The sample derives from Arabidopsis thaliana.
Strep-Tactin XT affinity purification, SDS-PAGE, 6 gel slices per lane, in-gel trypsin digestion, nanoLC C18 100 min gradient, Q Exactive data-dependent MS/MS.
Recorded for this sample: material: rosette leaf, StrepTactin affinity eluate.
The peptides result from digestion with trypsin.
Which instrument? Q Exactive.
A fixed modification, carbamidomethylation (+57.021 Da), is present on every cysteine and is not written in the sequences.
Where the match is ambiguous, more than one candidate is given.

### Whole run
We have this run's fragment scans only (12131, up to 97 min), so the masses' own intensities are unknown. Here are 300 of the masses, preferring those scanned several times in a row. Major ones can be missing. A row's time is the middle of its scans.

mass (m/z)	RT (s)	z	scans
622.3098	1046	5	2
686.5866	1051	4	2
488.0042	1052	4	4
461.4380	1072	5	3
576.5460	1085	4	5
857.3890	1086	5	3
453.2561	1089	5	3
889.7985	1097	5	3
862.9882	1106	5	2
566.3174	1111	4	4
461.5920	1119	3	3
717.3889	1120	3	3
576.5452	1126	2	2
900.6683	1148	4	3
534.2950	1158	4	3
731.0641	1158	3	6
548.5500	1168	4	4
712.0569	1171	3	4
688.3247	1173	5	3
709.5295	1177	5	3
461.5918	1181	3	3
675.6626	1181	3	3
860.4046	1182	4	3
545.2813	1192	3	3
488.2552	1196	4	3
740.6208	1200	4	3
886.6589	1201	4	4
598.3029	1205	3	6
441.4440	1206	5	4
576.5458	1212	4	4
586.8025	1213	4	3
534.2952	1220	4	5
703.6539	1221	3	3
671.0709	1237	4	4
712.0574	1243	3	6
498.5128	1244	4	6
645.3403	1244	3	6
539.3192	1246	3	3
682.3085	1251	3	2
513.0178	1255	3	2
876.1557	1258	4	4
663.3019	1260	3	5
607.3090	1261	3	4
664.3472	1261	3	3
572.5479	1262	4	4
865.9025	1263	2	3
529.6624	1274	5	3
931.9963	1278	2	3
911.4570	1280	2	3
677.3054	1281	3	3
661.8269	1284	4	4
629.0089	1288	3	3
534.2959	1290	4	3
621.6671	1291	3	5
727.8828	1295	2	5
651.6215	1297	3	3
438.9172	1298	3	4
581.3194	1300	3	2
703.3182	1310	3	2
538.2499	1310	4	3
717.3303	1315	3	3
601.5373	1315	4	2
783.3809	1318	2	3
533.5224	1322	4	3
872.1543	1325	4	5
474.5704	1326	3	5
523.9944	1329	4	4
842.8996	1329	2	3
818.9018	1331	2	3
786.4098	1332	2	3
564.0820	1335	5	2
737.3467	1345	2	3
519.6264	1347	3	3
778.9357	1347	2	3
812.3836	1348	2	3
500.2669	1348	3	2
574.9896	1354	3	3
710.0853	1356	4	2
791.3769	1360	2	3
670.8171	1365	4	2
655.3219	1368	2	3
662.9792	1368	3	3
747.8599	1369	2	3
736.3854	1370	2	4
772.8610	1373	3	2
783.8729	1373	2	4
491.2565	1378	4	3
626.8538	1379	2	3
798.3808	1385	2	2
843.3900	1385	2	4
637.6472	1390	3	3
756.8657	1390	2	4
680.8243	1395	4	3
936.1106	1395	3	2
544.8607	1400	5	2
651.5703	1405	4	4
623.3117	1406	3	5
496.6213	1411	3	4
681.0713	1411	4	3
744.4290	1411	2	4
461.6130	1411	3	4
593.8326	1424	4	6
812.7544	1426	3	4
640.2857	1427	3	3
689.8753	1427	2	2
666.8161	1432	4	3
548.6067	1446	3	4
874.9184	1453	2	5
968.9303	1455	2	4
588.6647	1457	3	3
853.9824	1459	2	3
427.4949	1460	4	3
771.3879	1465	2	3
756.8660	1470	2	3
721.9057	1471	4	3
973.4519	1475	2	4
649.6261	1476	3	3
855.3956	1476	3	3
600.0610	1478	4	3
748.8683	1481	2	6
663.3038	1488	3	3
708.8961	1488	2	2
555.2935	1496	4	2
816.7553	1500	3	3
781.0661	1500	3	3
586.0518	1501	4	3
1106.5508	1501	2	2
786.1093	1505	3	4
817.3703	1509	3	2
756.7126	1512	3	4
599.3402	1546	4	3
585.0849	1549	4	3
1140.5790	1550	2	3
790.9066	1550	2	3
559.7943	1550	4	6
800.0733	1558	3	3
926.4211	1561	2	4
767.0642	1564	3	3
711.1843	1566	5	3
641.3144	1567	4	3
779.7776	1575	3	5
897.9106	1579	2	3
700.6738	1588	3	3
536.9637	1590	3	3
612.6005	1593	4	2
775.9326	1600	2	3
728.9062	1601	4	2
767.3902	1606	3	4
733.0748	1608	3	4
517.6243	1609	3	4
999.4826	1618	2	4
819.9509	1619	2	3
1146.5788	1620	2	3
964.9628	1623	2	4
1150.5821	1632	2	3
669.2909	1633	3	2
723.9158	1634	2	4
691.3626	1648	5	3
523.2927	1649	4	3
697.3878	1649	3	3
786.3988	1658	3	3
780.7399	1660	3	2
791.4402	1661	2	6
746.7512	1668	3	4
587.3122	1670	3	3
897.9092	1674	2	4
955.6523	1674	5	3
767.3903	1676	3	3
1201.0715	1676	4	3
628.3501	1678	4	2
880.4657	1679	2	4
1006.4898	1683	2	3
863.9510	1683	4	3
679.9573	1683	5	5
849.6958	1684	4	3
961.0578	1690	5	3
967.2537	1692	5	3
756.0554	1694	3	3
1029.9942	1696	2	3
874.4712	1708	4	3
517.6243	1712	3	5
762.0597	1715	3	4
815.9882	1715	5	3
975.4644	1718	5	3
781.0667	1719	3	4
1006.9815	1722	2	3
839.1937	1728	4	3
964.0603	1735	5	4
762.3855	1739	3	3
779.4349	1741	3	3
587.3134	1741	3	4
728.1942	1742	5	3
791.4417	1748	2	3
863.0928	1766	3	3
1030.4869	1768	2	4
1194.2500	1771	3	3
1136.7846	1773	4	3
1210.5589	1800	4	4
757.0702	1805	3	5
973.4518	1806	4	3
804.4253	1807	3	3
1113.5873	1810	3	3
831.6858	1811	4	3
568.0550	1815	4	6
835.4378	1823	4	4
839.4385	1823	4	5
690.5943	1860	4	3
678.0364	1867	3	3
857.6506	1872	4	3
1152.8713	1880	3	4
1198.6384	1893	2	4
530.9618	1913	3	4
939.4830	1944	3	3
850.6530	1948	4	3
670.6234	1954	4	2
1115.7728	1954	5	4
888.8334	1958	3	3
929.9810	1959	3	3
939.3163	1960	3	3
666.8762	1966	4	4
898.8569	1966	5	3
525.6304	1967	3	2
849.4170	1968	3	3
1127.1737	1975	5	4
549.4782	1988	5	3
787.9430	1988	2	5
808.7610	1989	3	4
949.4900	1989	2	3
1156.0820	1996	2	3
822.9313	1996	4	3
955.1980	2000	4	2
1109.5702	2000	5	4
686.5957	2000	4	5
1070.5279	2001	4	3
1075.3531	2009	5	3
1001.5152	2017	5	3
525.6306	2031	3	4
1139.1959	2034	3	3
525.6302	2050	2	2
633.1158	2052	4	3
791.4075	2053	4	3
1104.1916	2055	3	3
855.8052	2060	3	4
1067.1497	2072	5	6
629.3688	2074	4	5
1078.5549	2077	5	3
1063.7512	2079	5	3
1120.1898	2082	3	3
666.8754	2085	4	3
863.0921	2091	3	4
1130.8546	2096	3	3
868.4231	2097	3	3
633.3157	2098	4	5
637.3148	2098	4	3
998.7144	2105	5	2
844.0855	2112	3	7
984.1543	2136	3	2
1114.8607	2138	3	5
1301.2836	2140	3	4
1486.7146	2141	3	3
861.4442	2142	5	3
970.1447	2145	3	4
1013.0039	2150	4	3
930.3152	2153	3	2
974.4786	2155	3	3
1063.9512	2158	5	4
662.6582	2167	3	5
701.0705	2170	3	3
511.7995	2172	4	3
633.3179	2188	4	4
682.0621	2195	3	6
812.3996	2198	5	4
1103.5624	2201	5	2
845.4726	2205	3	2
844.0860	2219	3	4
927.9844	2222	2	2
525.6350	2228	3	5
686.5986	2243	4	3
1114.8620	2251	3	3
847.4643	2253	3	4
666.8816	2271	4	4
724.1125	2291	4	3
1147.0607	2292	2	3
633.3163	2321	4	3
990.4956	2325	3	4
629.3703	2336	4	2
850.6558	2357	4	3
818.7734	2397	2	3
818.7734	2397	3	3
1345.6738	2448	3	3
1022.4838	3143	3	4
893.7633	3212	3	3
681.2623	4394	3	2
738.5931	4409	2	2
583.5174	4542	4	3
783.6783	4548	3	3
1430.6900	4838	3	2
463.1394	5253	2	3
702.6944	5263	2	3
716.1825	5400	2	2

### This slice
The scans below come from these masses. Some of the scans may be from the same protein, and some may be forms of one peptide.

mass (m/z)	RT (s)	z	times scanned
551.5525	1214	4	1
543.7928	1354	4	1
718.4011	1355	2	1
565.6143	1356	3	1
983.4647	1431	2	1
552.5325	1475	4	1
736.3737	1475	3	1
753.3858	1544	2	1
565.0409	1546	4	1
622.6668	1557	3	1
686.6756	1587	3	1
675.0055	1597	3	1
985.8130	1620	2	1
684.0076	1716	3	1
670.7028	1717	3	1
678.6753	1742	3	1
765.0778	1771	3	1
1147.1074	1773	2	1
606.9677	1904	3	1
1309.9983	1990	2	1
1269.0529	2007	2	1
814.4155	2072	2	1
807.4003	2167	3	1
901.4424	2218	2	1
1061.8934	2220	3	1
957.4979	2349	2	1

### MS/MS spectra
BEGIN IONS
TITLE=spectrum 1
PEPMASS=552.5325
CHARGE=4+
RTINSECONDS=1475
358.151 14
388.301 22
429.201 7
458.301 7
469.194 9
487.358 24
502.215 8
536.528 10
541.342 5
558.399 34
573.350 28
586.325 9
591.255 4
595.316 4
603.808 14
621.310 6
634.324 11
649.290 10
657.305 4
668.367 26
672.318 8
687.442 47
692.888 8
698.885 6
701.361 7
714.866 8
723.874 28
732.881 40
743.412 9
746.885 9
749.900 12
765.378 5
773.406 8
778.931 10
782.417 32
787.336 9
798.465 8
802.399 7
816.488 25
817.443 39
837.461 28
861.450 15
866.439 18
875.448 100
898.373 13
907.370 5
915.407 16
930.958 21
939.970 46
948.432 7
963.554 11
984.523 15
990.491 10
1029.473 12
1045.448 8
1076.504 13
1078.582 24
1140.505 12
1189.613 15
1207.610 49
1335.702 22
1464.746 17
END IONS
Plausible peptides:
1. SQLEDAVEKEDFEEAVKLK (very strong, 99%)
Peak labels: 487.358 = y4; 558.399 = y5 +A; 687.442 = y6 +E; 816.488 = y7 +E; 963.554 = y8 +F; 1078.582 = y9 +D; 1207.610 = y10 +E; 1335.702 = y11 +K; 668.367 = y11++; 1464.746 = y12 +E; 732.881 = y12++; 782.417 = y13++ +V; 875.448 = y15++ +DA; 939.970 = y16++ +E; 798.465 = y7-H2O; 1189.613 = y10-H2O; 595.316 = y10-H2O++; 723.874 = y12-H2O++; 773.406 = y13-H2O++; 866.439 = y15-H2O++; 930.958 = y16-H2O++; 429.201 = int(LEDA); 502.215 = int(EKED)

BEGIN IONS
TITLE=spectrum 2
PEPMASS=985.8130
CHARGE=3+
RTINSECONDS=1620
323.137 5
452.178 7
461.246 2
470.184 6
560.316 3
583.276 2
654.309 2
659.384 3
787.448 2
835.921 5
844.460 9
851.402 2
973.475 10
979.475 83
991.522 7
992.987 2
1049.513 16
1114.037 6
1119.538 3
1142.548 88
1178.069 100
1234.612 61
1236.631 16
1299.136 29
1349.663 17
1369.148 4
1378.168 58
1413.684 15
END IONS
Plausible peptides:
1. QAGTELAGENALERYDSSAFGQVVATNR with an M+1 precursor (strong, 90%)
2. Q(+0.98)AGTELAGENALERYDSSAFGQVVATNR (very weak, 10%)
A deamidated peptide is hard to tell from a heavier isotope of the unmodified one.
Peak labels, assuming the first: 461.246 = y4; 560.316 = y5 +V; 659.384 = y6 +V; 787.448 = y7 +Q; 844.460 = y8 +G; 991.522 = y9 +F; 1236.631 = y12 +SSA; 835.921 = y15++ +RYD; 1049.513 = y19++; 1114.037 = y20++ +E; 1142.548 = y21++ +G; 1178.069 = y22++ +A; 1234.612 = y23++ +L; 1299.136 = y24++ +E; 1349.663 = y25++ +T; 1378.168 = y26++ +G; 1413.684 = y27++ +A; 1369.148 = y26-H2O++; 470.184 = b5-NH3; 583.276 = b6-NH3; 654.309 = b7-NH3; 979.475 = precursor-H2O+++

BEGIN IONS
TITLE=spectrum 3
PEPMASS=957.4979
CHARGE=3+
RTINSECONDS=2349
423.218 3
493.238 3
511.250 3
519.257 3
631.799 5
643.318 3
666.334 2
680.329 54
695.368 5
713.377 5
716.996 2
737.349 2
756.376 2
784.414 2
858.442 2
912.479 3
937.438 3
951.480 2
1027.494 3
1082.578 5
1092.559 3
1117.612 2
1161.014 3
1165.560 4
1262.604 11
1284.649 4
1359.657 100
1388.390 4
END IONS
Plausible peptides:
1. EQVTALAAQGLSDLLPPEVAEAFWGEK with an M+1 precursor (strong, 90%)
Peak labels: 519.257 = y4; 666.334 = y5 +F; 737.349 = y6 +A; 937.438 = y8 +AE; 1165.560 = y10 +EV; 1262.604 = y11 +P; 631.799 = y11++; 1359.657 = y12 +P; 680.329 = y12++; 713.377 = b7; 784.414 = b8 +A; 912.479 = b9 +Q; 1082.578 = b11 +GL; 1284.649 = b13 +SD; 511.250 = b5-H2O; 695.368 = b7-H2O; 951.480 = precursor-NH3+++

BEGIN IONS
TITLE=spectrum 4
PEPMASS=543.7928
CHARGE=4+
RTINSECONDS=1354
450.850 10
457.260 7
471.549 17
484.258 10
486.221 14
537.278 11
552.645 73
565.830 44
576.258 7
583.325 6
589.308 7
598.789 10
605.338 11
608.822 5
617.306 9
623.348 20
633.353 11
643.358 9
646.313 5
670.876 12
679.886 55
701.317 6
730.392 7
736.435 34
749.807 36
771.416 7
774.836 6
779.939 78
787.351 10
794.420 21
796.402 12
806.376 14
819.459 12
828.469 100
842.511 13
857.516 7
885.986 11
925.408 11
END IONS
Plausible peptides:
1. SSINDPSILDVRGSELKVDK (strong, 90%)
Peak labels: 565.830 = y10++; 623.348 = y11++ +D; 679.886 = y12++ +L; 736.435 = y13++ +I; 779.939 = y14++ +S; 828.469 = y15++ +P; 552.645 = y15+++; 885.986 = y16++ +D; 701.317 = b7; 670.876 = y12-H2O++; 771.416 = y14-NH3++; 819.459 = y15-H2O++

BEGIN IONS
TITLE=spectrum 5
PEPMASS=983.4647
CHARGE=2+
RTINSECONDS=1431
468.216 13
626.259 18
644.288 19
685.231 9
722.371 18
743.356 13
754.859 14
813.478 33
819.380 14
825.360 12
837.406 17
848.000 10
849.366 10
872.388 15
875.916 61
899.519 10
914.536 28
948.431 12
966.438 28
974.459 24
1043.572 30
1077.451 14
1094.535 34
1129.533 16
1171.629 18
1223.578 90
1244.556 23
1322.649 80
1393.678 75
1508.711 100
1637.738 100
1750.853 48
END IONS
Relative to scan 1, the neutral mass is about 241.19 Da lighter. Moved by the same mass: scan 1's y8 to 722.371 (y6 here), y9 to 837.406 (y7 here), y10 to 966.438 (y8 here), y11 to 1094.535 (y9 here), y12 to 1223.578 (y10 here).
Plausible peptides:
1. SQLEDAVEKEDFEEAVK (very strong, 99%)
Peak labels: 722.371 = y6; 837.406 = y7 +D; 966.438 = y8 +E; 1094.535 = y9 +K; 1223.578 = y10 +E; 1322.649 = y11 +V; 1393.678 = y12 +A; 1508.711 = y13 +D; 754.859 = y13++; 1637.738 = y14 +E; 819.380 = y14++; 1750.853 = y15 +L; 875.916 = y15++; 644.288 = b6; 743.356 = b7 +V; 872.388 = b8 +E; 1129.533 = b10 +KE; 1244.556 = b11 +D; 825.360 = b14++ +FEE; 948.431 = y8-H2O; 974.459 = precursor-H2O++

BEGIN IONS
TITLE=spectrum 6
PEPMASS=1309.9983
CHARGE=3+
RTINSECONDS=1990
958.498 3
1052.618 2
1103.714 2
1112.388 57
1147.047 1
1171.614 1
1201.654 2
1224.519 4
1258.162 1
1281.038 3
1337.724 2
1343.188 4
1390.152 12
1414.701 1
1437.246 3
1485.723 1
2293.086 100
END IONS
Plausible peptides:
1. M(+15.99)MQSLIPIVDQAVVENMIRPCLVELSEDPDVDVR with an M+1 precursor (very weak, 15%)
2. MM(+15.99)QSLIPIVDQAVVENMIRPCLVELSEDPDVDVR with an M+1 precursor (very weak, 15%)
3. MEVALLSFSSSLSPLCHHRISTLTPKTSNSPNYPR (very weak, 10%)
4. MMQSLIPIVDQAVVENM(+15.99)IRPCLVELSEDPDVDVR with an M+1 precursor (very weak, 10%)
Peak labels, assuming the first: 1485.723 = y13

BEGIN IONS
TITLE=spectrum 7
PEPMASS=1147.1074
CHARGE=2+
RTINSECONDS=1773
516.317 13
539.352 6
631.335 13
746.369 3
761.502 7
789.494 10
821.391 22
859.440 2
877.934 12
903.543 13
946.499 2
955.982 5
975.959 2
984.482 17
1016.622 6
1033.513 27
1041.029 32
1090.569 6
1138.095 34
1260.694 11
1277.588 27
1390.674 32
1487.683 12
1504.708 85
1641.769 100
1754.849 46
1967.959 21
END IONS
Plausible peptides:
1. LVIGGVLHNIEDSSIDDEIVR (very strong, 99%)
Peak labels: 516.317 = y4; 631.335 = y5 +D; 746.369 = y6 +D; 859.440 = y7 +I; 946.499 = y8 +S; 1033.513 = y9 +S; 1277.588 = y11 +ED; 1390.674 = y12 +I; 1504.708 = y13 +N; 1641.769 = y14 +H; 821.391 = y14++; 1754.849 = y15 +L; 877.934 = y15++; 955.982 = y17++ +GV; 1967.959 = y18 +G; 984.482 = y18++; 1041.029 = y19++ +I; 1090.569 = y20++ +V; 539.352 = b6; 789.494 = b8 +LH; 903.543 = b9 +N; 1016.622 = b10 +I; 1260.694 = b12 +ED; 1487.683 = y13-NH3; 975.959 = y18-NH3++; 761.502 = a8; 1138.095 = precursor-H2O++

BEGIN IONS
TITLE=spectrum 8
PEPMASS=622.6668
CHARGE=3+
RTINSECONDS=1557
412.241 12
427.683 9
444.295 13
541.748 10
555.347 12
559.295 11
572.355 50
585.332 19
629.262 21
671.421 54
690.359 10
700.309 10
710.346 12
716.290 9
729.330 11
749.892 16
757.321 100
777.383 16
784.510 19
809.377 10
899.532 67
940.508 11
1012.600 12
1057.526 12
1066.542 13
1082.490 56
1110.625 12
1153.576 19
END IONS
Plausible peptides:
1. NRDENAGPLDLVQIGVR (very strong, 99%)
Peak labels: 444.295 = y4; 572.355 = y5 +Q; 671.421 = y6 +V; 784.510 = y7 +L; 899.532 = y8 +D; 1012.600 = y9 +L; 555.347 = y10++ +P; 629.262 = b5; 700.309 = b6 +A; 757.321 = b7 +G; 427.683 = b8++ +P; 1082.490 = b10 +LD; 541.748 = b10++; 729.330 = a7

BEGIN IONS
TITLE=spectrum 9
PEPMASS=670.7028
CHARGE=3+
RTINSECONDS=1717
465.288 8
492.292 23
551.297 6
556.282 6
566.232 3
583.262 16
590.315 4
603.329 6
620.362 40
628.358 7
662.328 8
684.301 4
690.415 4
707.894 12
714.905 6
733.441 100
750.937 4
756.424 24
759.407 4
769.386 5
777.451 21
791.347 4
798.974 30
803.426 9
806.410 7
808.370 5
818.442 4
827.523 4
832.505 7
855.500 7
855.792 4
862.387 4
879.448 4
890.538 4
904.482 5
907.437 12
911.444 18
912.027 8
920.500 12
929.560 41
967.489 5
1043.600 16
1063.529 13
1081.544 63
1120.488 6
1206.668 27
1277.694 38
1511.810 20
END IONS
Plausible peptides:
1. GINLTPHAYNPVIQGLFR (very strong, 99%)
Peak labels: 492.292 = y4; 620.362 = y5 +Q; 733.441 = y6 +I; 832.505 = y7 +V; 929.560 = y8 +P; 465.288 = y8++; 1043.600 = y9 +N; 1206.668 = y10 +Y; 1277.694 = y11 +A; 707.894 = y12++ +H; 1511.810 = y13 +P; 756.424 = y13++; 920.500 = y16++ +NLT; 967.489 = b9; 1081.544 = b10 +N; 603.329 = y5-NH3; 1063.529 = b10-H2O; 583.262 = int(PHAYN)

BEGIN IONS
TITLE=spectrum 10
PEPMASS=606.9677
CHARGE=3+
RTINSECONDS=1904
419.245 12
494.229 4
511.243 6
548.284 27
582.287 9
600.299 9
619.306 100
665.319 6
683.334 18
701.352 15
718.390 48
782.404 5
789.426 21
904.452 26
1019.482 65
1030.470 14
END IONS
Plausible peptides:
1. QAISEATVDDAVAEIMR (very strong, 99%)
Peak labels: 419.245 = y3 +IMR; 548.284 = y4 +E; 718.390 = y6 +VA; 789.426 = y7 +A; 904.452 = y8 +D; 1019.482 = y9 +D; 600.299 = b6; 701.352 = b7 +T; 1030.470 = b10 +VDD; 511.243 = b5-H2O; 582.287 = b6-H2O; 683.334 = b7-H2O; 782.404 = b8-H2O

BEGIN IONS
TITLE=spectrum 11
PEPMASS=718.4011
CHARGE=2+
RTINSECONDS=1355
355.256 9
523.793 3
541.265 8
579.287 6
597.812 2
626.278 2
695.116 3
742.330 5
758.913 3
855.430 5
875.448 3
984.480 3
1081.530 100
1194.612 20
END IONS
Plausible peptides:
1. KIIPELYPYGSR (strong, 90%)
Peak labels: 579.287 = y5; 855.430 = y7 +LY; 984.480 = y8 +E; 1081.530 = y9 +P; 541.265 = y9++; 1194.612 = y10 +I; 597.812 = y10++

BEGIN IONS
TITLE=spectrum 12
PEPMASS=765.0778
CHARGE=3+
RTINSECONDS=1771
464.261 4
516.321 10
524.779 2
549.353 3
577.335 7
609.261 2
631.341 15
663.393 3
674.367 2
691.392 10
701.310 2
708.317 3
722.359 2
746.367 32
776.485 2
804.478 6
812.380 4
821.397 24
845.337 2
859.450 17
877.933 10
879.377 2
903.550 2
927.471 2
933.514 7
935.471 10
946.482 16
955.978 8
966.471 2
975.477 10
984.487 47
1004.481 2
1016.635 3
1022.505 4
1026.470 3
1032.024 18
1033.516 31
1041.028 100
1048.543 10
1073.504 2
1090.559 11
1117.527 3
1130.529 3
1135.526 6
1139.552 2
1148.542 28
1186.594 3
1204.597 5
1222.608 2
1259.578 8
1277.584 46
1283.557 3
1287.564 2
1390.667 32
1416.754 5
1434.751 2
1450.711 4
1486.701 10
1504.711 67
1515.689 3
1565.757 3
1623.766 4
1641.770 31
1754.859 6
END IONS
Same neutral mass as scan 7, in a different charge state and at about the same time. The peaks in common include that scan's y14, y14++, y15, y15++, y17++, y18++, y19++ and y20++.
Plausible peptides:
1. LVIGGVLHNIEDSSIDDEIVR (strong, 90%)
Peak labels: 631.341 = y5; 746.367 = y6 +D; 859.450 = y7 +I; 946.482 = y8 +S; 1033.516 = y9 +S; 1148.542 = y10 +D; 1277.584 = y11 +E; 1390.667 = y12 +I; 1504.711 = y13 +N; 1641.770 = y14 +H; 821.397 = y14++; 1754.859 = y15 +L; 877.933 = y15++; 927.471 = y16++ +V; 955.978 = y17++ +G; 984.487 = y18++ +G; 1041.028 = y19++ +I; 1090.559 = y20++ +V; 674.367 = b13++; 1434.751 = b14 +S; 1130.529 = y10-H2O; 1259.578 = y11-H2O; 1486.701 = y13-H2O; 1623.766 = y14-H2O; 812.380 = y14-H2O++; 975.477 = y18-H2O++; 1032.024 = y19-H2O++; 1416.754 = b14-H2O; 464.261 = int(VLHN)

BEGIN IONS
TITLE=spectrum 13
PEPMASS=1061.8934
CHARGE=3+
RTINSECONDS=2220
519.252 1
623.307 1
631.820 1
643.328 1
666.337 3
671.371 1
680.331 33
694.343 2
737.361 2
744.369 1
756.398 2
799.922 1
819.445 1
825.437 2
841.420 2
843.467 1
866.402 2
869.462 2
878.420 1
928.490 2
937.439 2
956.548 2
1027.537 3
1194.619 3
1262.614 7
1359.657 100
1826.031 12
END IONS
Plausible peptides:
1. VSKEQVTALAAQGLSDLLPPEVAEAFWGEK (strong, 90%)
Peak labels: 519.252 = y4; 737.361 = y6 +AF; 866.402 = y7 +E; 937.439 = y8 +A; 1262.614 = y11 +PEV; 1359.657 = y12 +P; 680.331 = y12++; 671.371 = b6; 956.548 = b9 +TAL; 799.922 = b16++; 825.437 = b8-H2O; 623.307 = int(PPEVAE)

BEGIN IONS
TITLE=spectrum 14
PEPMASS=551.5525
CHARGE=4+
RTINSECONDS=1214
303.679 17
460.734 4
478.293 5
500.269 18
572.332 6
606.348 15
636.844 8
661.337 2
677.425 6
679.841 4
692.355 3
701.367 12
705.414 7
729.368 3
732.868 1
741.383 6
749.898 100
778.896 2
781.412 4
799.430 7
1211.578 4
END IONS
Plausible peptides: no confident match

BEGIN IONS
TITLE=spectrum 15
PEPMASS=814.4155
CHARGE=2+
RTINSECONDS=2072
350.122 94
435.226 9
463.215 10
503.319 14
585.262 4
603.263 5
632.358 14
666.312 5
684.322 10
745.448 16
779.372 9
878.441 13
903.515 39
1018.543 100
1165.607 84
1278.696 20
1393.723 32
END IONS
Plausible peptides:
1. SFDLFDGTIESVIGK (very strong, 99%)
Peak labels: 503.319 = y5; 632.358 = y6 +E; 745.448 = y7 +I; 903.515 = y9 +GT; 1018.543 = y10 +D; 1165.607 = y11 +F; 1278.696 = y12 +L; 1393.723 = y13 +D; 463.215 = b4; 435.226 = a4

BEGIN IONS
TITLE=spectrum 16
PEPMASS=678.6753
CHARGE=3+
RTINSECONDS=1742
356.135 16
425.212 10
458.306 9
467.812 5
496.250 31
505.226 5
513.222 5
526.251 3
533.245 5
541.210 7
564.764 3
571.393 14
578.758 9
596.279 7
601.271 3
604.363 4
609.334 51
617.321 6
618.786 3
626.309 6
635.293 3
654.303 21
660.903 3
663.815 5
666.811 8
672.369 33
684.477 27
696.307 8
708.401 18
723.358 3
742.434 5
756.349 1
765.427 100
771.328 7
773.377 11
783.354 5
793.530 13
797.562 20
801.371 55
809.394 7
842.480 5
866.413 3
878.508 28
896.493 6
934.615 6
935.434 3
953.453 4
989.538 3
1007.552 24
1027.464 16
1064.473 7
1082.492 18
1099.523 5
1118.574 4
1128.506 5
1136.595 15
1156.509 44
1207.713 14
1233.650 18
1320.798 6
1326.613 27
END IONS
Plausible peptides:
1. MTNHGLFPEELGVLASYR (very strong, 99%)
Peak labels: 425.212 = y3 +SYR; 496.250 = y4 +A; 609.334 = y5 +L; 708.401 = y6 +V; 765.427 = y7 +G; 878.508 = y8 +L; 1007.552 = y9 +E; 1136.595 = y10 +E; 1233.650 = y11 +P; 617.321 = y11++; 654.303 = b6; 801.371 = b7 +F; 1027.464 = b9 +PE; 1156.509 = b10 +E; 578.758 = b10++; 635.293 = b11++ +L; 1326.613 = b12 +G; 663.815 = b12++; 989.538 = y9-H2O; 1118.574 = y10-H2O; 783.354 = b7-H2O; 505.226 = b9-H2O++; 626.309 = a6; 773.377 = a7; 1128.506 = a10; 526.251 = int(PEELG)

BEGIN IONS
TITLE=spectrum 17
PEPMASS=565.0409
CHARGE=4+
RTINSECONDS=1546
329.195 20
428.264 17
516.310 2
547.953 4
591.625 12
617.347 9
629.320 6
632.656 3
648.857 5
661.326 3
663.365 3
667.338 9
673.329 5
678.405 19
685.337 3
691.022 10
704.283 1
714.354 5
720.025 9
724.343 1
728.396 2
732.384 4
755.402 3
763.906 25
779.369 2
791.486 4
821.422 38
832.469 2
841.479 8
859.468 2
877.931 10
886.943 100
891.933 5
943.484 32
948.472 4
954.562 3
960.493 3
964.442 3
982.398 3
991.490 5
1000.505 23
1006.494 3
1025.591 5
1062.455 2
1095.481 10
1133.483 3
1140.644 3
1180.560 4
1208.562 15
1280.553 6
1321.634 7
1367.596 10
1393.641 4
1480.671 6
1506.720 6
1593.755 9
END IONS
Plausible peptides:
1. VSANIMDTERDSFILHVPGR (very strong, 99%)
Peak labels: 329.195 = y3 +PGR; 428.264 = y4 +V; 678.405 = y6 +LH; 791.486 = y7 +I; 1025.591 = y9 +SF; 648.857 = y11++ +RD; 763.906 = y13++ +TE; 821.422 = y14++ +D; 547.953 = y14+++; 886.943 = y15++ +M; 591.625 = y15+++; 943.484 = y16++ +I; 629.320 = y16+++; 1000.505 = y17++ +N; 667.338 = y17+++; 691.022 = y18+++ +A; 720.025 = y19+++ +S; 755.402 = y13-NH3++; 877.931 = y15-H2O++; 991.490 = y17-H2O++

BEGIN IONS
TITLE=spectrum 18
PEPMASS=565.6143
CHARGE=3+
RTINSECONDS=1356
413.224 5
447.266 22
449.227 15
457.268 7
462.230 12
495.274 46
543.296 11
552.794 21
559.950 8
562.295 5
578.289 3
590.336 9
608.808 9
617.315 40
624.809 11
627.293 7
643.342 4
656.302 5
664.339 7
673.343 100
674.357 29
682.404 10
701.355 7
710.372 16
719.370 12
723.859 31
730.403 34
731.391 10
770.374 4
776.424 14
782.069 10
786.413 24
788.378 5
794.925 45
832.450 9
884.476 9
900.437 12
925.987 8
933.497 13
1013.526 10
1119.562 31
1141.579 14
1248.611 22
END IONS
Plausible peptides:
1. TFTPEGETLEKWEK (very strong, 99%)
Peak labels: 462.230 = y3 +WEK; 590.336 = y4 +K; 719.370 = y5 +E; 832.450 = y6 +L; 933.497 = y7 +T; 1119.562 = y9 +GE; 1248.611 = y10 +E; 624.809 = y10++; 673.343 = y11++ +P; 449.227 = y11+++; 723.859 = y12++ +T; 617.315 = b11++; 701.355 = y5-H2O; 664.339 = y11-H2O++; 788.378 = y13-H2O++

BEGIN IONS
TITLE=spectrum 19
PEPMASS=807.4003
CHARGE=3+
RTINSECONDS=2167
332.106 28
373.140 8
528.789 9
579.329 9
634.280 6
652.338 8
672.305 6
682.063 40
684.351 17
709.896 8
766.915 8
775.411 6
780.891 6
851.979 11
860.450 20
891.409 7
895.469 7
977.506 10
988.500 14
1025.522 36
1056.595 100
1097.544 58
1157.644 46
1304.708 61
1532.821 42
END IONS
Plausible peptides:
1. SDELDAAWDLFTPALKELEEK (strong, 90%)
Peak labels: 775.411 = y6; 1056.595 = y9 +PAL; 1157.644 = y10 +T; 579.329 = y10++; 1304.708 = y11 +F; 1532.821 = y13 +DL; 766.915 = y13++; 895.469 = y15++ +AW; 988.500 = y17++ +DA; 332.106 = b3 +SDE

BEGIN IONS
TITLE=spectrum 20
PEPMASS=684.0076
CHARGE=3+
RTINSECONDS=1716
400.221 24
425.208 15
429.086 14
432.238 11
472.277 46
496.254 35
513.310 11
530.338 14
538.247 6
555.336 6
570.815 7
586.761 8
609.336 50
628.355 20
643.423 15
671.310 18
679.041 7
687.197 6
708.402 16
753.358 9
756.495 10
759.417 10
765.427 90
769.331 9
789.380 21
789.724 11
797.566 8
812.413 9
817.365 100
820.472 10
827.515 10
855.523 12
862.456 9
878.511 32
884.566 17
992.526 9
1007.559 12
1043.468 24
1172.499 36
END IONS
Compared with scan 16, this peptide measures about 16.00 Da heavier. Recurring here: scan 16's y3, y4, y5, y6, y7, y8 and y9. Shifted by that mass, divided by the ion's charge: scan 16's b7 to 817.365, b9 to 1043.468, b10 to 1172.499, b10++ to 586.761.
Plausible peptides:
1. M(+15.99)TNHGLFPEELGVLASYR (strong, 90%)
Peak labels: 425.208 = y3 +SYR; 496.254 = y4 +A; 609.336 = y5 +L; 708.402 = y6 +V; 765.427 = y7 +G; 878.511 = y8 +L; 1007.559 = y9 +E; 817.365 = b7; 1043.468 = b9 +PE; 1172.499 = b10 +E; 586.761 = b10++

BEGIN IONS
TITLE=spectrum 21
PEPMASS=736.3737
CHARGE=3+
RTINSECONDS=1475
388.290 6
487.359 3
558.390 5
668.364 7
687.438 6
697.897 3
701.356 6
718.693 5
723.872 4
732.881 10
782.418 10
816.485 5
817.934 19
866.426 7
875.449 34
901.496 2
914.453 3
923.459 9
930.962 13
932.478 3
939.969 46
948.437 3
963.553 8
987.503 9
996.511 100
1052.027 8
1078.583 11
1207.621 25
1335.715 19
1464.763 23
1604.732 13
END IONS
The same neutral mass as scan 1, in a different charge state and at about the same time. Shared peaks include scan 1's y10, y11, y11++, y12, y12++, y13++, y15++ and y16++.
Plausible peptides:
1. SQLEDAVEKEDFEEAVKLK (very strong, 99%)
Peak labels: 388.290 = y3 +KLK; 487.359 = y4 +V; 558.390 = y5 +A; 687.438 = y6 +E; 816.485 = y7 +E; 963.553 = y8 +F; 1078.583 = y9 +D; 1207.621 = y10 +E; 1335.715 = y11 +K; 668.364 = y11++; 1464.763 = y12 +E; 732.881 = y12++; 782.418 = y13++ +V; 817.934 = y14++ +A; 875.449 = y15++ +D; 939.969 = y16++ +E; 996.511 = y17++ +L; 723.872 = y12-H2O++; 930.962 = y16-H2O++; 987.503 = y17-H2O++; 1052.027 = y18-NH3++

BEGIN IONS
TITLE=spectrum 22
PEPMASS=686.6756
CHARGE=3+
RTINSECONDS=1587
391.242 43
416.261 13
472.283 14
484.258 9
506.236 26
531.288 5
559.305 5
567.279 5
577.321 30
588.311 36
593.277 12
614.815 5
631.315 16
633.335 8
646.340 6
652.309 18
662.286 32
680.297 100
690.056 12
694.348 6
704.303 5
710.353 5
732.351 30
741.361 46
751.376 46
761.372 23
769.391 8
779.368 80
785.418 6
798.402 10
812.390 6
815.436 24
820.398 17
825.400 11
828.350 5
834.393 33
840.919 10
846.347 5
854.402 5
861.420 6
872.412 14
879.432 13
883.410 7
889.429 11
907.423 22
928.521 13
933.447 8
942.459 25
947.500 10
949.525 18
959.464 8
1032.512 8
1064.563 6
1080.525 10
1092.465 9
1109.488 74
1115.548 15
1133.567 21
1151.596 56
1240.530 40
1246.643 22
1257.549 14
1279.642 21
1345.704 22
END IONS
Plausible peptides:
1. RFSDSSVQSDMKLWPFK (very strong, 99%)
Peak labels: 577.321 = y4; 949.525 = y7 +MKL; 1064.563 = y8 +D; 1151.596 = y9 +S; 1279.642 = y10 +Q; 506.236 = b4; 593.277 = b5 +S; 680.297 = b6 +S; 779.368 = b7 +V; 907.423 = b8 +Q; 1109.488 = b10 +SD; 1240.530 = b11 +M; 741.361 = b13++ +KL; 834.393 = b14++ +W; 559.305 = y4-H2O; 1133.567 = y9-H2O; 631.315 = y10-H2O++; 942.459 = y16-H2O++; 662.286 = b6-H2O; 761.372 = b7-H2O; 889.429 = b8-H2O; 1092.465 = b10-NH3; 732.351 = b13-H2O++; 825.400 = b14-H2O++; 652.309 = a6; 751.376 = a7; 879.432 = a8

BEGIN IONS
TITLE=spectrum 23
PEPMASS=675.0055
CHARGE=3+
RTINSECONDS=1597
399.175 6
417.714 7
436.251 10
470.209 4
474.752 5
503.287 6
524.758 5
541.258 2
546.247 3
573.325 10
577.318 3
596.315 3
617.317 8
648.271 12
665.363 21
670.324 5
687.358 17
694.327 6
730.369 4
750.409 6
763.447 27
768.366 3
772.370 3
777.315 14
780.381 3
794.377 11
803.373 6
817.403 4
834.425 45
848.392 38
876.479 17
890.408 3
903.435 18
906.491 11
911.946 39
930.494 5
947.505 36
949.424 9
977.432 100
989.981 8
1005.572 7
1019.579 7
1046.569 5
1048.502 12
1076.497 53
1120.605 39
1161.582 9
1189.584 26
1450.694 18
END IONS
Plausible peptides:
1. SLGGRDFDEVLFNHFAAK (very strong, 99%)
Peak labels: 436.251 = y4; 687.358 = y6 +NH; 834.425 = y7 +F; 417.714 = y7++; 947.505 = y8 +L; 1046.569 = y9 +V; 911.946 = y16++; 848.392 = b8; 977.432 = b9 +E; 1076.497 = b10 +V; 1189.584 = b11 +L; 1450.694 = b13 +FN; 794.377 = b14++ +H; 903.435 = b16++ +FA; 670.324 = y6-NH3; 817.403 = y7-NH3; 930.494 = y8-NH3; 768.366 = y13-NH3++; 1048.502 = a10; 1161.582 = a11; 399.175 = int(FNH); 546.247 = int(FNHF)

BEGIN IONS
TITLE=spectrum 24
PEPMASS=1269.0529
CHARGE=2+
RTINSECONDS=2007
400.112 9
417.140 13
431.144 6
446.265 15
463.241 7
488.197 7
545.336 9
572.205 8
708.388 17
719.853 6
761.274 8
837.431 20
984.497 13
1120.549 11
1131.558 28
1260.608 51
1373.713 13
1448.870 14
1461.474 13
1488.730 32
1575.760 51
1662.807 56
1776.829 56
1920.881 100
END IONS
Plausible peptides:
1. WDDAEGSNSSDIEFFEYVEAVK (very strong, 99%)
Peak labels: 446.265 = y4; 545.336 = y5 +V; 708.388 = y6 +Y; 837.431 = y7 +E; 984.497 = y8 +F; 1131.558 = y9 +F; 1260.608 = y10 +E; 1373.713 = y11 +I; 1488.730 = y12 +D; 1575.760 = y13 +S; 1662.807 = y14 +S; 1776.829 = y15 +N; 1920.881 = y17 +GS; 417.140 = b3 +WDD; 761.274 = b7; 431.144 = int(DDAE)

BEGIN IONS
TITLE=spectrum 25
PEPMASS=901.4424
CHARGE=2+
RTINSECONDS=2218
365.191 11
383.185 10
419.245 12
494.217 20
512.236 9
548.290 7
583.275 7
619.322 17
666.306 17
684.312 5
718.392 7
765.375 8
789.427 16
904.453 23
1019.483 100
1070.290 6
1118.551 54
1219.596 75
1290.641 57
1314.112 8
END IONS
Against scan 10, this peptide measures about 17.01 Da lighter. Shared peaks include that scan's y3, y4, y6, y7, y8 and y9. Moved by the same mass: that scan's b6 to 583.275.
Plausible peptides:
1. (-17.03)-QAISEATVDDAVAEIMR (strong, 90%)
Peak labels: 419.245 = y3 +IMR; 548.290 = y4 +E; 619.322 = y5 +A; 718.392 = y6 +V; 789.427 = y7 +A; 904.453 = y8 +D; 1019.483 = y9 +D; 1118.551 = y10 +V; 1219.596 = y11 +T; 1290.641 = y12 +A; 512.236 = b5; 583.275 = b6 +A; 684.312 = b7 +T; 494.217 = b5-H2O; 666.306 = b7-H2O; 765.375 = b8-H2O

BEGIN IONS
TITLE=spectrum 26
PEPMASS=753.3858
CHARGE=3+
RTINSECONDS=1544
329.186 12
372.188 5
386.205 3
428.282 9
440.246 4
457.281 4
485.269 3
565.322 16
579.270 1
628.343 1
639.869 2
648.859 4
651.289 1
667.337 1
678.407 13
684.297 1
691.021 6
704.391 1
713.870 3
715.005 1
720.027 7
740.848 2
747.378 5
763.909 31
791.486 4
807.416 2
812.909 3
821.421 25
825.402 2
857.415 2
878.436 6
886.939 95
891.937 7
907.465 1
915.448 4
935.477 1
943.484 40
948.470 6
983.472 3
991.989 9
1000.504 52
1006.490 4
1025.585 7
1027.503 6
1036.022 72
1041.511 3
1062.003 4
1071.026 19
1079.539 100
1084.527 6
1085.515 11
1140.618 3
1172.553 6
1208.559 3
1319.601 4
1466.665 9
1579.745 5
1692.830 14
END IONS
Plausible peptides:
1. VSANIMDTERDSFILHVPGR with an M+1 precursor (very strong, 99%)
Peak labels: 565.322 = y5; 678.407 = y6 +L; 791.486 = y7 +I; 1025.585 = y9 +SF; 1140.618 = y10 +D; 648.859 = y11++ +R; 763.909 = y13++ +TE; 821.421 = y14++ +D; 886.939 = y15++ +M; 943.484 = y16++ +I; 1000.504 = y17++ +N; 667.337 = y17+++; 1036.022 = y18++ +A; 691.021 = y18+++; 1079.539 = y19++ +S; 720.027 = y19+++; 372.188 = b4; 485.269 = b5 +I; 1319.601 = b12; 1466.665 = b13 +F; 1579.745 = b14 +I; 1692.830 = b15 +L; 915.448 = b16++ +H; 812.909 = y14-NH3++; 878.436 = y15-NH3++; 991.989 = y17-NH3++; 1027.503 = y18-NH3++; 1071.026 = y19-NH3++; 651.289 = b12-H2O++; 457.281 = a5; 747.378 = precursor-NH3+++; 386.205 = int(SANI)

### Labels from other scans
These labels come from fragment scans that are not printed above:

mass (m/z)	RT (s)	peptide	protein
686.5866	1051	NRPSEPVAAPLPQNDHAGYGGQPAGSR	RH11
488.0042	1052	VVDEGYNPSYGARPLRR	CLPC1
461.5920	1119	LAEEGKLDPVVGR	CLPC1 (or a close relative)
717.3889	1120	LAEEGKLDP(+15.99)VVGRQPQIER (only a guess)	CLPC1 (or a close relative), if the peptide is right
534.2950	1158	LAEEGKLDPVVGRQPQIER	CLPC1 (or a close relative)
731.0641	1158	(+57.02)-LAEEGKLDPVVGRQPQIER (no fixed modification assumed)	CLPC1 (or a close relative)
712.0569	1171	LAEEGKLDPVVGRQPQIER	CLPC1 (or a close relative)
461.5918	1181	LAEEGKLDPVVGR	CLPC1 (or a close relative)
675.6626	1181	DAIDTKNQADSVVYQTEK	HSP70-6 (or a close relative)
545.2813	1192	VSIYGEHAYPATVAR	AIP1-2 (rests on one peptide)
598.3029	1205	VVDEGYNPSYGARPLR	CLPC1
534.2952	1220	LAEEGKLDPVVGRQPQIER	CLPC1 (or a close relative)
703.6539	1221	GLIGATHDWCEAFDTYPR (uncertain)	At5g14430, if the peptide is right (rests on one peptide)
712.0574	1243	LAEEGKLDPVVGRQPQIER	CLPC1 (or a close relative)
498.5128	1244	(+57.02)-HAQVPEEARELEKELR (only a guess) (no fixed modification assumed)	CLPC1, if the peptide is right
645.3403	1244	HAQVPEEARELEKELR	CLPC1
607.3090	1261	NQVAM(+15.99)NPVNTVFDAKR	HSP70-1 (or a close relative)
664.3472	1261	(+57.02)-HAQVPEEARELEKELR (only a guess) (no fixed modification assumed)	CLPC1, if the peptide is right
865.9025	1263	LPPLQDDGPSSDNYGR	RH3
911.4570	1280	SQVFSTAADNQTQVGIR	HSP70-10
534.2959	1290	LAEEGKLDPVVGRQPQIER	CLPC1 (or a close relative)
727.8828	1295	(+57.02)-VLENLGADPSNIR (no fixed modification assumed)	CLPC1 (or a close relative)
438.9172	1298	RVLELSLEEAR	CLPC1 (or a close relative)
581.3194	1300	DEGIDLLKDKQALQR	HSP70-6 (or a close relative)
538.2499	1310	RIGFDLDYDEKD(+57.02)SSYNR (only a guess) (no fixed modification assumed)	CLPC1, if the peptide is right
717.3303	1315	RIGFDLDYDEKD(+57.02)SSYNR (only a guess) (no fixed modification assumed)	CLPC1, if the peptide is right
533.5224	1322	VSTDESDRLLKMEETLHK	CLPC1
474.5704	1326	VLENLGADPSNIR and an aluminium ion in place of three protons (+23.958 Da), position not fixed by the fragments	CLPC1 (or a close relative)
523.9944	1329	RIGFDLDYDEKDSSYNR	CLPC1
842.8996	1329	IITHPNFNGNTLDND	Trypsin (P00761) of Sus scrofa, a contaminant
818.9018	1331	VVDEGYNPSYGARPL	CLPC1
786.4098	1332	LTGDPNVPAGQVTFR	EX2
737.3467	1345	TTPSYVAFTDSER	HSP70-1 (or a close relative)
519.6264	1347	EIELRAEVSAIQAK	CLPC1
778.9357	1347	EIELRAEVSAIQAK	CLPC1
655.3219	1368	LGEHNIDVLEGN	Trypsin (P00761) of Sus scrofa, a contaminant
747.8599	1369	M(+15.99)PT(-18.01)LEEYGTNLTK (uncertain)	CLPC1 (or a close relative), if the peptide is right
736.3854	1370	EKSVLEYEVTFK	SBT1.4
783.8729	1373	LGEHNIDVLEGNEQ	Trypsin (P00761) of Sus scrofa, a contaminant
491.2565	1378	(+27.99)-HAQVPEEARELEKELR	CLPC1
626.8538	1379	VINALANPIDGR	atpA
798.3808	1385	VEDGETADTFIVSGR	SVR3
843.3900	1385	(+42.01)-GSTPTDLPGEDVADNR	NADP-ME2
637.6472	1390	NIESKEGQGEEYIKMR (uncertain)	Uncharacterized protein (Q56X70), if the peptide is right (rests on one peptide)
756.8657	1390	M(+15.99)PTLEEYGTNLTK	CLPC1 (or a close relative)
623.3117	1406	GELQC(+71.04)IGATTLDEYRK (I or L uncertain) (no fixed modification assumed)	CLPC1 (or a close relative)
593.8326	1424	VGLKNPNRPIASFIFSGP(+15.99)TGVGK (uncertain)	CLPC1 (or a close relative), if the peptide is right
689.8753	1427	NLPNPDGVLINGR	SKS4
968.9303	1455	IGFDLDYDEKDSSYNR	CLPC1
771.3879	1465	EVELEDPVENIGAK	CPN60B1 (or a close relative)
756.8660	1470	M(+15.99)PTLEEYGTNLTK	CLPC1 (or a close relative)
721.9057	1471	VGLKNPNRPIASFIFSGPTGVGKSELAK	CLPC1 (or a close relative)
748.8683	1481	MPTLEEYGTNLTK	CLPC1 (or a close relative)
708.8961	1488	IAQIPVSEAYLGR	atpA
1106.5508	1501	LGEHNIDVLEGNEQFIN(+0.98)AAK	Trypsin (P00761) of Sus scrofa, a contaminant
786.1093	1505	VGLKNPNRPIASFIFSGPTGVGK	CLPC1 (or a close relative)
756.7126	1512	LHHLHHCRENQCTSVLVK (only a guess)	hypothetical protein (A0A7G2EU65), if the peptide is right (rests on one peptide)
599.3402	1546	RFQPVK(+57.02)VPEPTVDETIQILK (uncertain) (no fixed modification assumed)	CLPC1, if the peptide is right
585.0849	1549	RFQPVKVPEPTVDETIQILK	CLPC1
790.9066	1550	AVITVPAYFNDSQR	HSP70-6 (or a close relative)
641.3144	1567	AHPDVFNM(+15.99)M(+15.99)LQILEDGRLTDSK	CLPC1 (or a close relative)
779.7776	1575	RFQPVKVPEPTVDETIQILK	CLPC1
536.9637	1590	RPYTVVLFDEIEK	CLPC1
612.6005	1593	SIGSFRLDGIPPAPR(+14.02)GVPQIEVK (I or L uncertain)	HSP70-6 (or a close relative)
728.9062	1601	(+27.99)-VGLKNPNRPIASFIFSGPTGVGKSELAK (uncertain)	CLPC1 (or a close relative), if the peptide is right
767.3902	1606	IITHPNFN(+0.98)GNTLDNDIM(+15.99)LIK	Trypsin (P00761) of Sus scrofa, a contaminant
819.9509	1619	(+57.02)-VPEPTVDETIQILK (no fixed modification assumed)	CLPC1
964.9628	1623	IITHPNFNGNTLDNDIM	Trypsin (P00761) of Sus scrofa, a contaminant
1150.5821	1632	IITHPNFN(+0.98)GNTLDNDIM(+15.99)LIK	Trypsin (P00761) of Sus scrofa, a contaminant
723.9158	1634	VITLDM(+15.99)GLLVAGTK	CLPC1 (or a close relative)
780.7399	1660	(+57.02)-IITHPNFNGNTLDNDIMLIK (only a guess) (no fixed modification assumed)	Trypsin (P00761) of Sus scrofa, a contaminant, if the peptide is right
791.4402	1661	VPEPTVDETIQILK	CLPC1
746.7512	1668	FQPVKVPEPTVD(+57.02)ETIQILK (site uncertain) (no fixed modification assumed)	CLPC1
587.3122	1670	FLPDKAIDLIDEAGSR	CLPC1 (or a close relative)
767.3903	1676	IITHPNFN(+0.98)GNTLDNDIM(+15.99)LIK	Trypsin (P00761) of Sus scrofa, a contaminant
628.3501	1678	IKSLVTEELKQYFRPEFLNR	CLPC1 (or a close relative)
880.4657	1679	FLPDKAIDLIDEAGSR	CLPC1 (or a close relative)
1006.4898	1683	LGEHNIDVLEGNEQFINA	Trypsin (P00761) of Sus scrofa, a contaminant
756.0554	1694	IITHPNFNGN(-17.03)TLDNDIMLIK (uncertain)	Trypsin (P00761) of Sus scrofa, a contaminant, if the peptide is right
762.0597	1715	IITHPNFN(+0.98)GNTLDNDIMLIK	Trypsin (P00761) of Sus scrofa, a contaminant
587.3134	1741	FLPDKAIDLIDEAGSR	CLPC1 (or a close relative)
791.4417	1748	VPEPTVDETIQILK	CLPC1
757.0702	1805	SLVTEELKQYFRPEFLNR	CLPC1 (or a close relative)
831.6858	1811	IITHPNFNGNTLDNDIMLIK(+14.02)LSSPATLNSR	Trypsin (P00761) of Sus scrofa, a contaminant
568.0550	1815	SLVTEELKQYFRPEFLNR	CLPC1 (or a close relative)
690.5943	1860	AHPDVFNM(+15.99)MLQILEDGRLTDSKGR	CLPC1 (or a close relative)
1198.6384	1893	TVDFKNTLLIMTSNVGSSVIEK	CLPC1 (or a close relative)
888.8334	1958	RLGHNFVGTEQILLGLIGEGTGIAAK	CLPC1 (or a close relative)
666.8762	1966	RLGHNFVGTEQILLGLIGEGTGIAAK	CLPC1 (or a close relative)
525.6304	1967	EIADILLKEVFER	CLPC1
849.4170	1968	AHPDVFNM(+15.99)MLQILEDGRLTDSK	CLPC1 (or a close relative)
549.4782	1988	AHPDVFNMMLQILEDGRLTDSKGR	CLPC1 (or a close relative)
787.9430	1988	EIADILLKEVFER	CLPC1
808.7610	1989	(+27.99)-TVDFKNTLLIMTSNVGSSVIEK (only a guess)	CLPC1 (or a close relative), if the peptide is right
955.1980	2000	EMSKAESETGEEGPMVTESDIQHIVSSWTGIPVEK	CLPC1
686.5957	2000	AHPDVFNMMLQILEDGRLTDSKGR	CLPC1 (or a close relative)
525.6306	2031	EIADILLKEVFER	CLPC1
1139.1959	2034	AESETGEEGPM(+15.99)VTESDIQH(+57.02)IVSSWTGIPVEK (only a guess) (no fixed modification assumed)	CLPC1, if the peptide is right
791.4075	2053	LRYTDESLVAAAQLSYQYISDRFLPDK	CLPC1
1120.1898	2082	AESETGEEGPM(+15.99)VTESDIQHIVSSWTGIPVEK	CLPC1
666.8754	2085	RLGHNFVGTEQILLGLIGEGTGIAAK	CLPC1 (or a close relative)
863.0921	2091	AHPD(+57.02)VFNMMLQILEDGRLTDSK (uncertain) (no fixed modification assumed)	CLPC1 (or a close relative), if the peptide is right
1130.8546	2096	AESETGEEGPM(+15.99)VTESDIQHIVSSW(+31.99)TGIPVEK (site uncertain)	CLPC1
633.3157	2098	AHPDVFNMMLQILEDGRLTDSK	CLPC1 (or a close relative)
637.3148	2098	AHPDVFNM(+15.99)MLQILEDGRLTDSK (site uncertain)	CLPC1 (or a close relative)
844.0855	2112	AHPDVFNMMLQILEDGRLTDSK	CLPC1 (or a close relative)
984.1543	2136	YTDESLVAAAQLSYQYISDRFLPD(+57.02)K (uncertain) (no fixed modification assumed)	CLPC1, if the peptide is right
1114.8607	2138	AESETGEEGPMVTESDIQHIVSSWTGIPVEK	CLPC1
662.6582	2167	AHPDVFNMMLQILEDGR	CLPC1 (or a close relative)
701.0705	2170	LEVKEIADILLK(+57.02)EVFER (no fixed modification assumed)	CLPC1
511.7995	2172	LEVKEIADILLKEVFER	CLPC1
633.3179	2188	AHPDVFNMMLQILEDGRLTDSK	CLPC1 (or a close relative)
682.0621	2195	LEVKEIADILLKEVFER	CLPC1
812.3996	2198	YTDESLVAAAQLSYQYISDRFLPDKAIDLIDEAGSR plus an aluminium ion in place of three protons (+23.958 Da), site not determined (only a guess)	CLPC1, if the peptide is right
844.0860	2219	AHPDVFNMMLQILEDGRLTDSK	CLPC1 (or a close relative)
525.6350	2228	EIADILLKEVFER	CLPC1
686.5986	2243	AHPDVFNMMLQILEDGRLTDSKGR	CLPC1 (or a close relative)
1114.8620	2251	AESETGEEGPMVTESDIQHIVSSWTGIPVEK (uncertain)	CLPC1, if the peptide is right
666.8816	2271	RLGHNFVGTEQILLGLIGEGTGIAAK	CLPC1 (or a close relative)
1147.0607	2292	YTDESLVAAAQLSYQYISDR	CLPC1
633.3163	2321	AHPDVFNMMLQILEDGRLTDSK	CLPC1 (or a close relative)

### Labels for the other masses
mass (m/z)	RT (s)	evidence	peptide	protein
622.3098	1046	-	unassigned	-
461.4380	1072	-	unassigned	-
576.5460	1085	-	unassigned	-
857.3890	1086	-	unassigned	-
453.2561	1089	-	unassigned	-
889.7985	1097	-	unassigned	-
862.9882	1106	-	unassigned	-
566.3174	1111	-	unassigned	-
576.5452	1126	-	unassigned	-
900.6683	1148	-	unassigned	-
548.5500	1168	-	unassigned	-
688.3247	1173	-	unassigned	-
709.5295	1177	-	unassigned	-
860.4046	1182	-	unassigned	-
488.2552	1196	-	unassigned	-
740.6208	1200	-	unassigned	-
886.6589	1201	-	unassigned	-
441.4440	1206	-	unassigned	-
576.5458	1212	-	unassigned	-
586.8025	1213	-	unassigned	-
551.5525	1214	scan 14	unassigned	-
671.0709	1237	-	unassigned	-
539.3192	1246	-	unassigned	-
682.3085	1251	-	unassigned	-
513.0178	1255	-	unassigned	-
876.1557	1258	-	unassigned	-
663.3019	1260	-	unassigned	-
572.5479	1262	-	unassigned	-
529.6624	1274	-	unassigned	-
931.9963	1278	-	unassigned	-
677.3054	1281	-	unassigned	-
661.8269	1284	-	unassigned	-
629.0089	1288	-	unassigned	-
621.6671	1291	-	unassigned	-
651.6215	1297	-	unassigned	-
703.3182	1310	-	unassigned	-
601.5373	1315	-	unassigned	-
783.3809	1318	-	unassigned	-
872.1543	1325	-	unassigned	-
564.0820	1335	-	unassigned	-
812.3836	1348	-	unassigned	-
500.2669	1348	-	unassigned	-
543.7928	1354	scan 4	SSINDPSILDVRGSELKVDK	EX2
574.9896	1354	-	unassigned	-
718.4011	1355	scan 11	KIIPELYPYGSR	G6PD1
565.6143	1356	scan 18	TFTPEGETLEKWEK	BAM3
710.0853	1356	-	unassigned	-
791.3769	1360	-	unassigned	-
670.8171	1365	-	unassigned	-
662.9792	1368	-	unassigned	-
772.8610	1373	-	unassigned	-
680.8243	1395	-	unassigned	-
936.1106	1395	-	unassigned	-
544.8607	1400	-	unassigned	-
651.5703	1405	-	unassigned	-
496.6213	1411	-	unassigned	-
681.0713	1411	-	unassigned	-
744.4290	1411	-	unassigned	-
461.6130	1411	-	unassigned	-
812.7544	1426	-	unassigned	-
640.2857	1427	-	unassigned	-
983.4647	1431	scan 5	SQLEDAVEKEDFEEAVK	EX2
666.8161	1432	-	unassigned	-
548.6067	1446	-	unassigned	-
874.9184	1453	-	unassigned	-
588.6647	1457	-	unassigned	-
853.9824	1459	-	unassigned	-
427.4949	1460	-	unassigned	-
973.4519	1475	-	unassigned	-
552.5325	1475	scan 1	SQLEDAVEKEDFEEAVKLK	EX2
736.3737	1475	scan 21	SQLEDAVEKEDFEEAVKLK	EX2
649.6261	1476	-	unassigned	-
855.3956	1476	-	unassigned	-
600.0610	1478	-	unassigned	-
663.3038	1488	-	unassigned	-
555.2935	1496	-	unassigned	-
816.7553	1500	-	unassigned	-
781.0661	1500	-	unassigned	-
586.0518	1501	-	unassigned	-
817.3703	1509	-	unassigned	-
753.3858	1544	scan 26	VSANIMDTERDSFILHVPGR with an M+1 precursor	EX2
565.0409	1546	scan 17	VSANIMDTERDSFILHVPGR	EX2
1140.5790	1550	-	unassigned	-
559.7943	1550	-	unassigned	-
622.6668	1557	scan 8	NRDENAGPLDLVQIGVR	At1g30680
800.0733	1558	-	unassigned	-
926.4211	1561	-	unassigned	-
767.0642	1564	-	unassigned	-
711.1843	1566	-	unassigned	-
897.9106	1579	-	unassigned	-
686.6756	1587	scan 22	RFSDSSVQSDMKLWPFK	HSP70-1
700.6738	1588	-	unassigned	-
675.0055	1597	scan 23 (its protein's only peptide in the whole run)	SLGGRDFDEVLFNHFAAK	HSP70-15 (or a close relative) (rests on one peptide)
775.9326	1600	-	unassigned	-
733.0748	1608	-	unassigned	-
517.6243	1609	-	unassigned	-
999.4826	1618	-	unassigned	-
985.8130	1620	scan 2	QAGTELAGENALERYDSSAFGQVVATNR with an M+1 precursor	BAM3
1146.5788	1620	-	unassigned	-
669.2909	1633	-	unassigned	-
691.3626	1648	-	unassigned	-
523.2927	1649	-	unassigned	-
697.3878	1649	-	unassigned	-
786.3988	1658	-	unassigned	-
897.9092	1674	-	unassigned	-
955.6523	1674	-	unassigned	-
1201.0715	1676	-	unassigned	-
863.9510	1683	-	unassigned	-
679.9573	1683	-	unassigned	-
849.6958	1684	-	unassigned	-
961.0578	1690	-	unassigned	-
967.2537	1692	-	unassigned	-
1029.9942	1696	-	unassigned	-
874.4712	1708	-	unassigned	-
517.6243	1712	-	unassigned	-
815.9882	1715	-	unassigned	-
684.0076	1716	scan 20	M(+15.99)TNHGLFPEELGVLASYR	EX2
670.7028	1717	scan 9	GINLTPHAYNPVIQGLFR	MEE40
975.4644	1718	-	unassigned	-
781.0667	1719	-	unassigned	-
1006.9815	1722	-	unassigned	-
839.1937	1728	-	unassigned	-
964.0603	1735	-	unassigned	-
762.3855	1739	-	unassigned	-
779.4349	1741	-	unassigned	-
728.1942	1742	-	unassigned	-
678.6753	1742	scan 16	MTNHGLFPEELGVLASYR	EX2
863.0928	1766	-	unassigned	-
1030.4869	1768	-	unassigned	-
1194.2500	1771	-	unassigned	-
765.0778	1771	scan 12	LVIGGVLHNIEDSSIDDEIVR	EX2
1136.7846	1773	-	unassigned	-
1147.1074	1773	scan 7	LVIGGVLHNIEDSSIDDEIVR	EX2
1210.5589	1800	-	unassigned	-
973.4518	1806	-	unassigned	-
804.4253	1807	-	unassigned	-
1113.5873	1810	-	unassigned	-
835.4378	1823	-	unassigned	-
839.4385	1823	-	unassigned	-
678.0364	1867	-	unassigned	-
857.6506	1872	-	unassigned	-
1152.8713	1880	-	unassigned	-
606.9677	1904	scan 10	QAISEATVDDAVAEIMR	EX2
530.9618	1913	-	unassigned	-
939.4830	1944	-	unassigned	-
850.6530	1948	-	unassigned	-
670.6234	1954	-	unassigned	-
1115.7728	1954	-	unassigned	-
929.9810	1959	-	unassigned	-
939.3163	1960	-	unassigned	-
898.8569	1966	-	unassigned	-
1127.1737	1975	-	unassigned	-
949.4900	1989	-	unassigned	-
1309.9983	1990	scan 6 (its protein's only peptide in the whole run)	M(+15.99)MQSLIPIVDQAVVENMIRPCLVELSEDPDVDVR with an M+1 precursor (only a guess)	PP2AA3, if the peptide is right (rests on one peptide)
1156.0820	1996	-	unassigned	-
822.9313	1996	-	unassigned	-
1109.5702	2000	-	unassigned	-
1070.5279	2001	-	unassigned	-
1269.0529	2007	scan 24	WDDAEGSNSSDIEFFEYVEAVK	EX2
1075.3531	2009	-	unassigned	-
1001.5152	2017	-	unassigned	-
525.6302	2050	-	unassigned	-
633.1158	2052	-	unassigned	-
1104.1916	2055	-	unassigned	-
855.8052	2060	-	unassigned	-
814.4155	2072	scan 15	SFDLFDGTIESVIGK	hypothetical protein (A0A7G2F241)
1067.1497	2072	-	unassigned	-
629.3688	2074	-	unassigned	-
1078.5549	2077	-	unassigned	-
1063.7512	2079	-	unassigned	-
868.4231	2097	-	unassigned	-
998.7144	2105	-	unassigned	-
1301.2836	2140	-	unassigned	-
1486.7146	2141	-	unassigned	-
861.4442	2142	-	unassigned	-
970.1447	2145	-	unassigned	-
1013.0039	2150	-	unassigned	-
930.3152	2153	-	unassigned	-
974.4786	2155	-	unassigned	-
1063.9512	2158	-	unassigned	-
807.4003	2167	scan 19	SDELDAAWDLFTPALKELEEK	G6PD1
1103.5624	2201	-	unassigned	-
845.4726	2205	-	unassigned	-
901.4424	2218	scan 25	(-17.03)-QAISEATVDDAVAEIMR	EX2
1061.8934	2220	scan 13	VSKEQVTALAAQGLSDLLPPEVAEAFWGEK	EX2
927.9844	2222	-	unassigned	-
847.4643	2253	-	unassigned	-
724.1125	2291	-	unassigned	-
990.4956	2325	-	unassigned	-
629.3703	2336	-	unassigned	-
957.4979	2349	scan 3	EQVTALAAQGLSDLLPPEVAEAFWGEK with an M+1 precursor	EX2
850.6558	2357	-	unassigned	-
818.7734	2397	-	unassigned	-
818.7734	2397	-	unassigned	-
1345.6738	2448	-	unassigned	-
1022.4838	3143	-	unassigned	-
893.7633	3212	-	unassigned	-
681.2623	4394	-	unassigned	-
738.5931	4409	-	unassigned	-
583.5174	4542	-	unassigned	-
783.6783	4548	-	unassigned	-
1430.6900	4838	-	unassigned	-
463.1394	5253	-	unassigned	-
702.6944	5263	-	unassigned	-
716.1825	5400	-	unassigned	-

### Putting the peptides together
- Scans 1, 3, 4, 5, 7, 10, 12, 13, 16, 17, 20, 21, 24, 25 and 26: 10 peptides of Protein EXECUTER 2, chloroplastic (EX2, Q94AT5). These scans cover residues 111-146, 261-280, 379-419, 431-460, 530-551 and 575-592 of its 651 residues.
- Scans 2 and 18: 2 peptides of Beta-amylase 3, chloroplastic (BAM3, O23553). These scans cover residues 58-71 and 448-475 of its 548 residues.
- Scans 11 and 19: 2 peptides of Glucose-6-phosphate 1-dehydrogenase 1, chloroplastic (G6PD1, Q43727). These scans cover residues 522-554 of its 576 residues.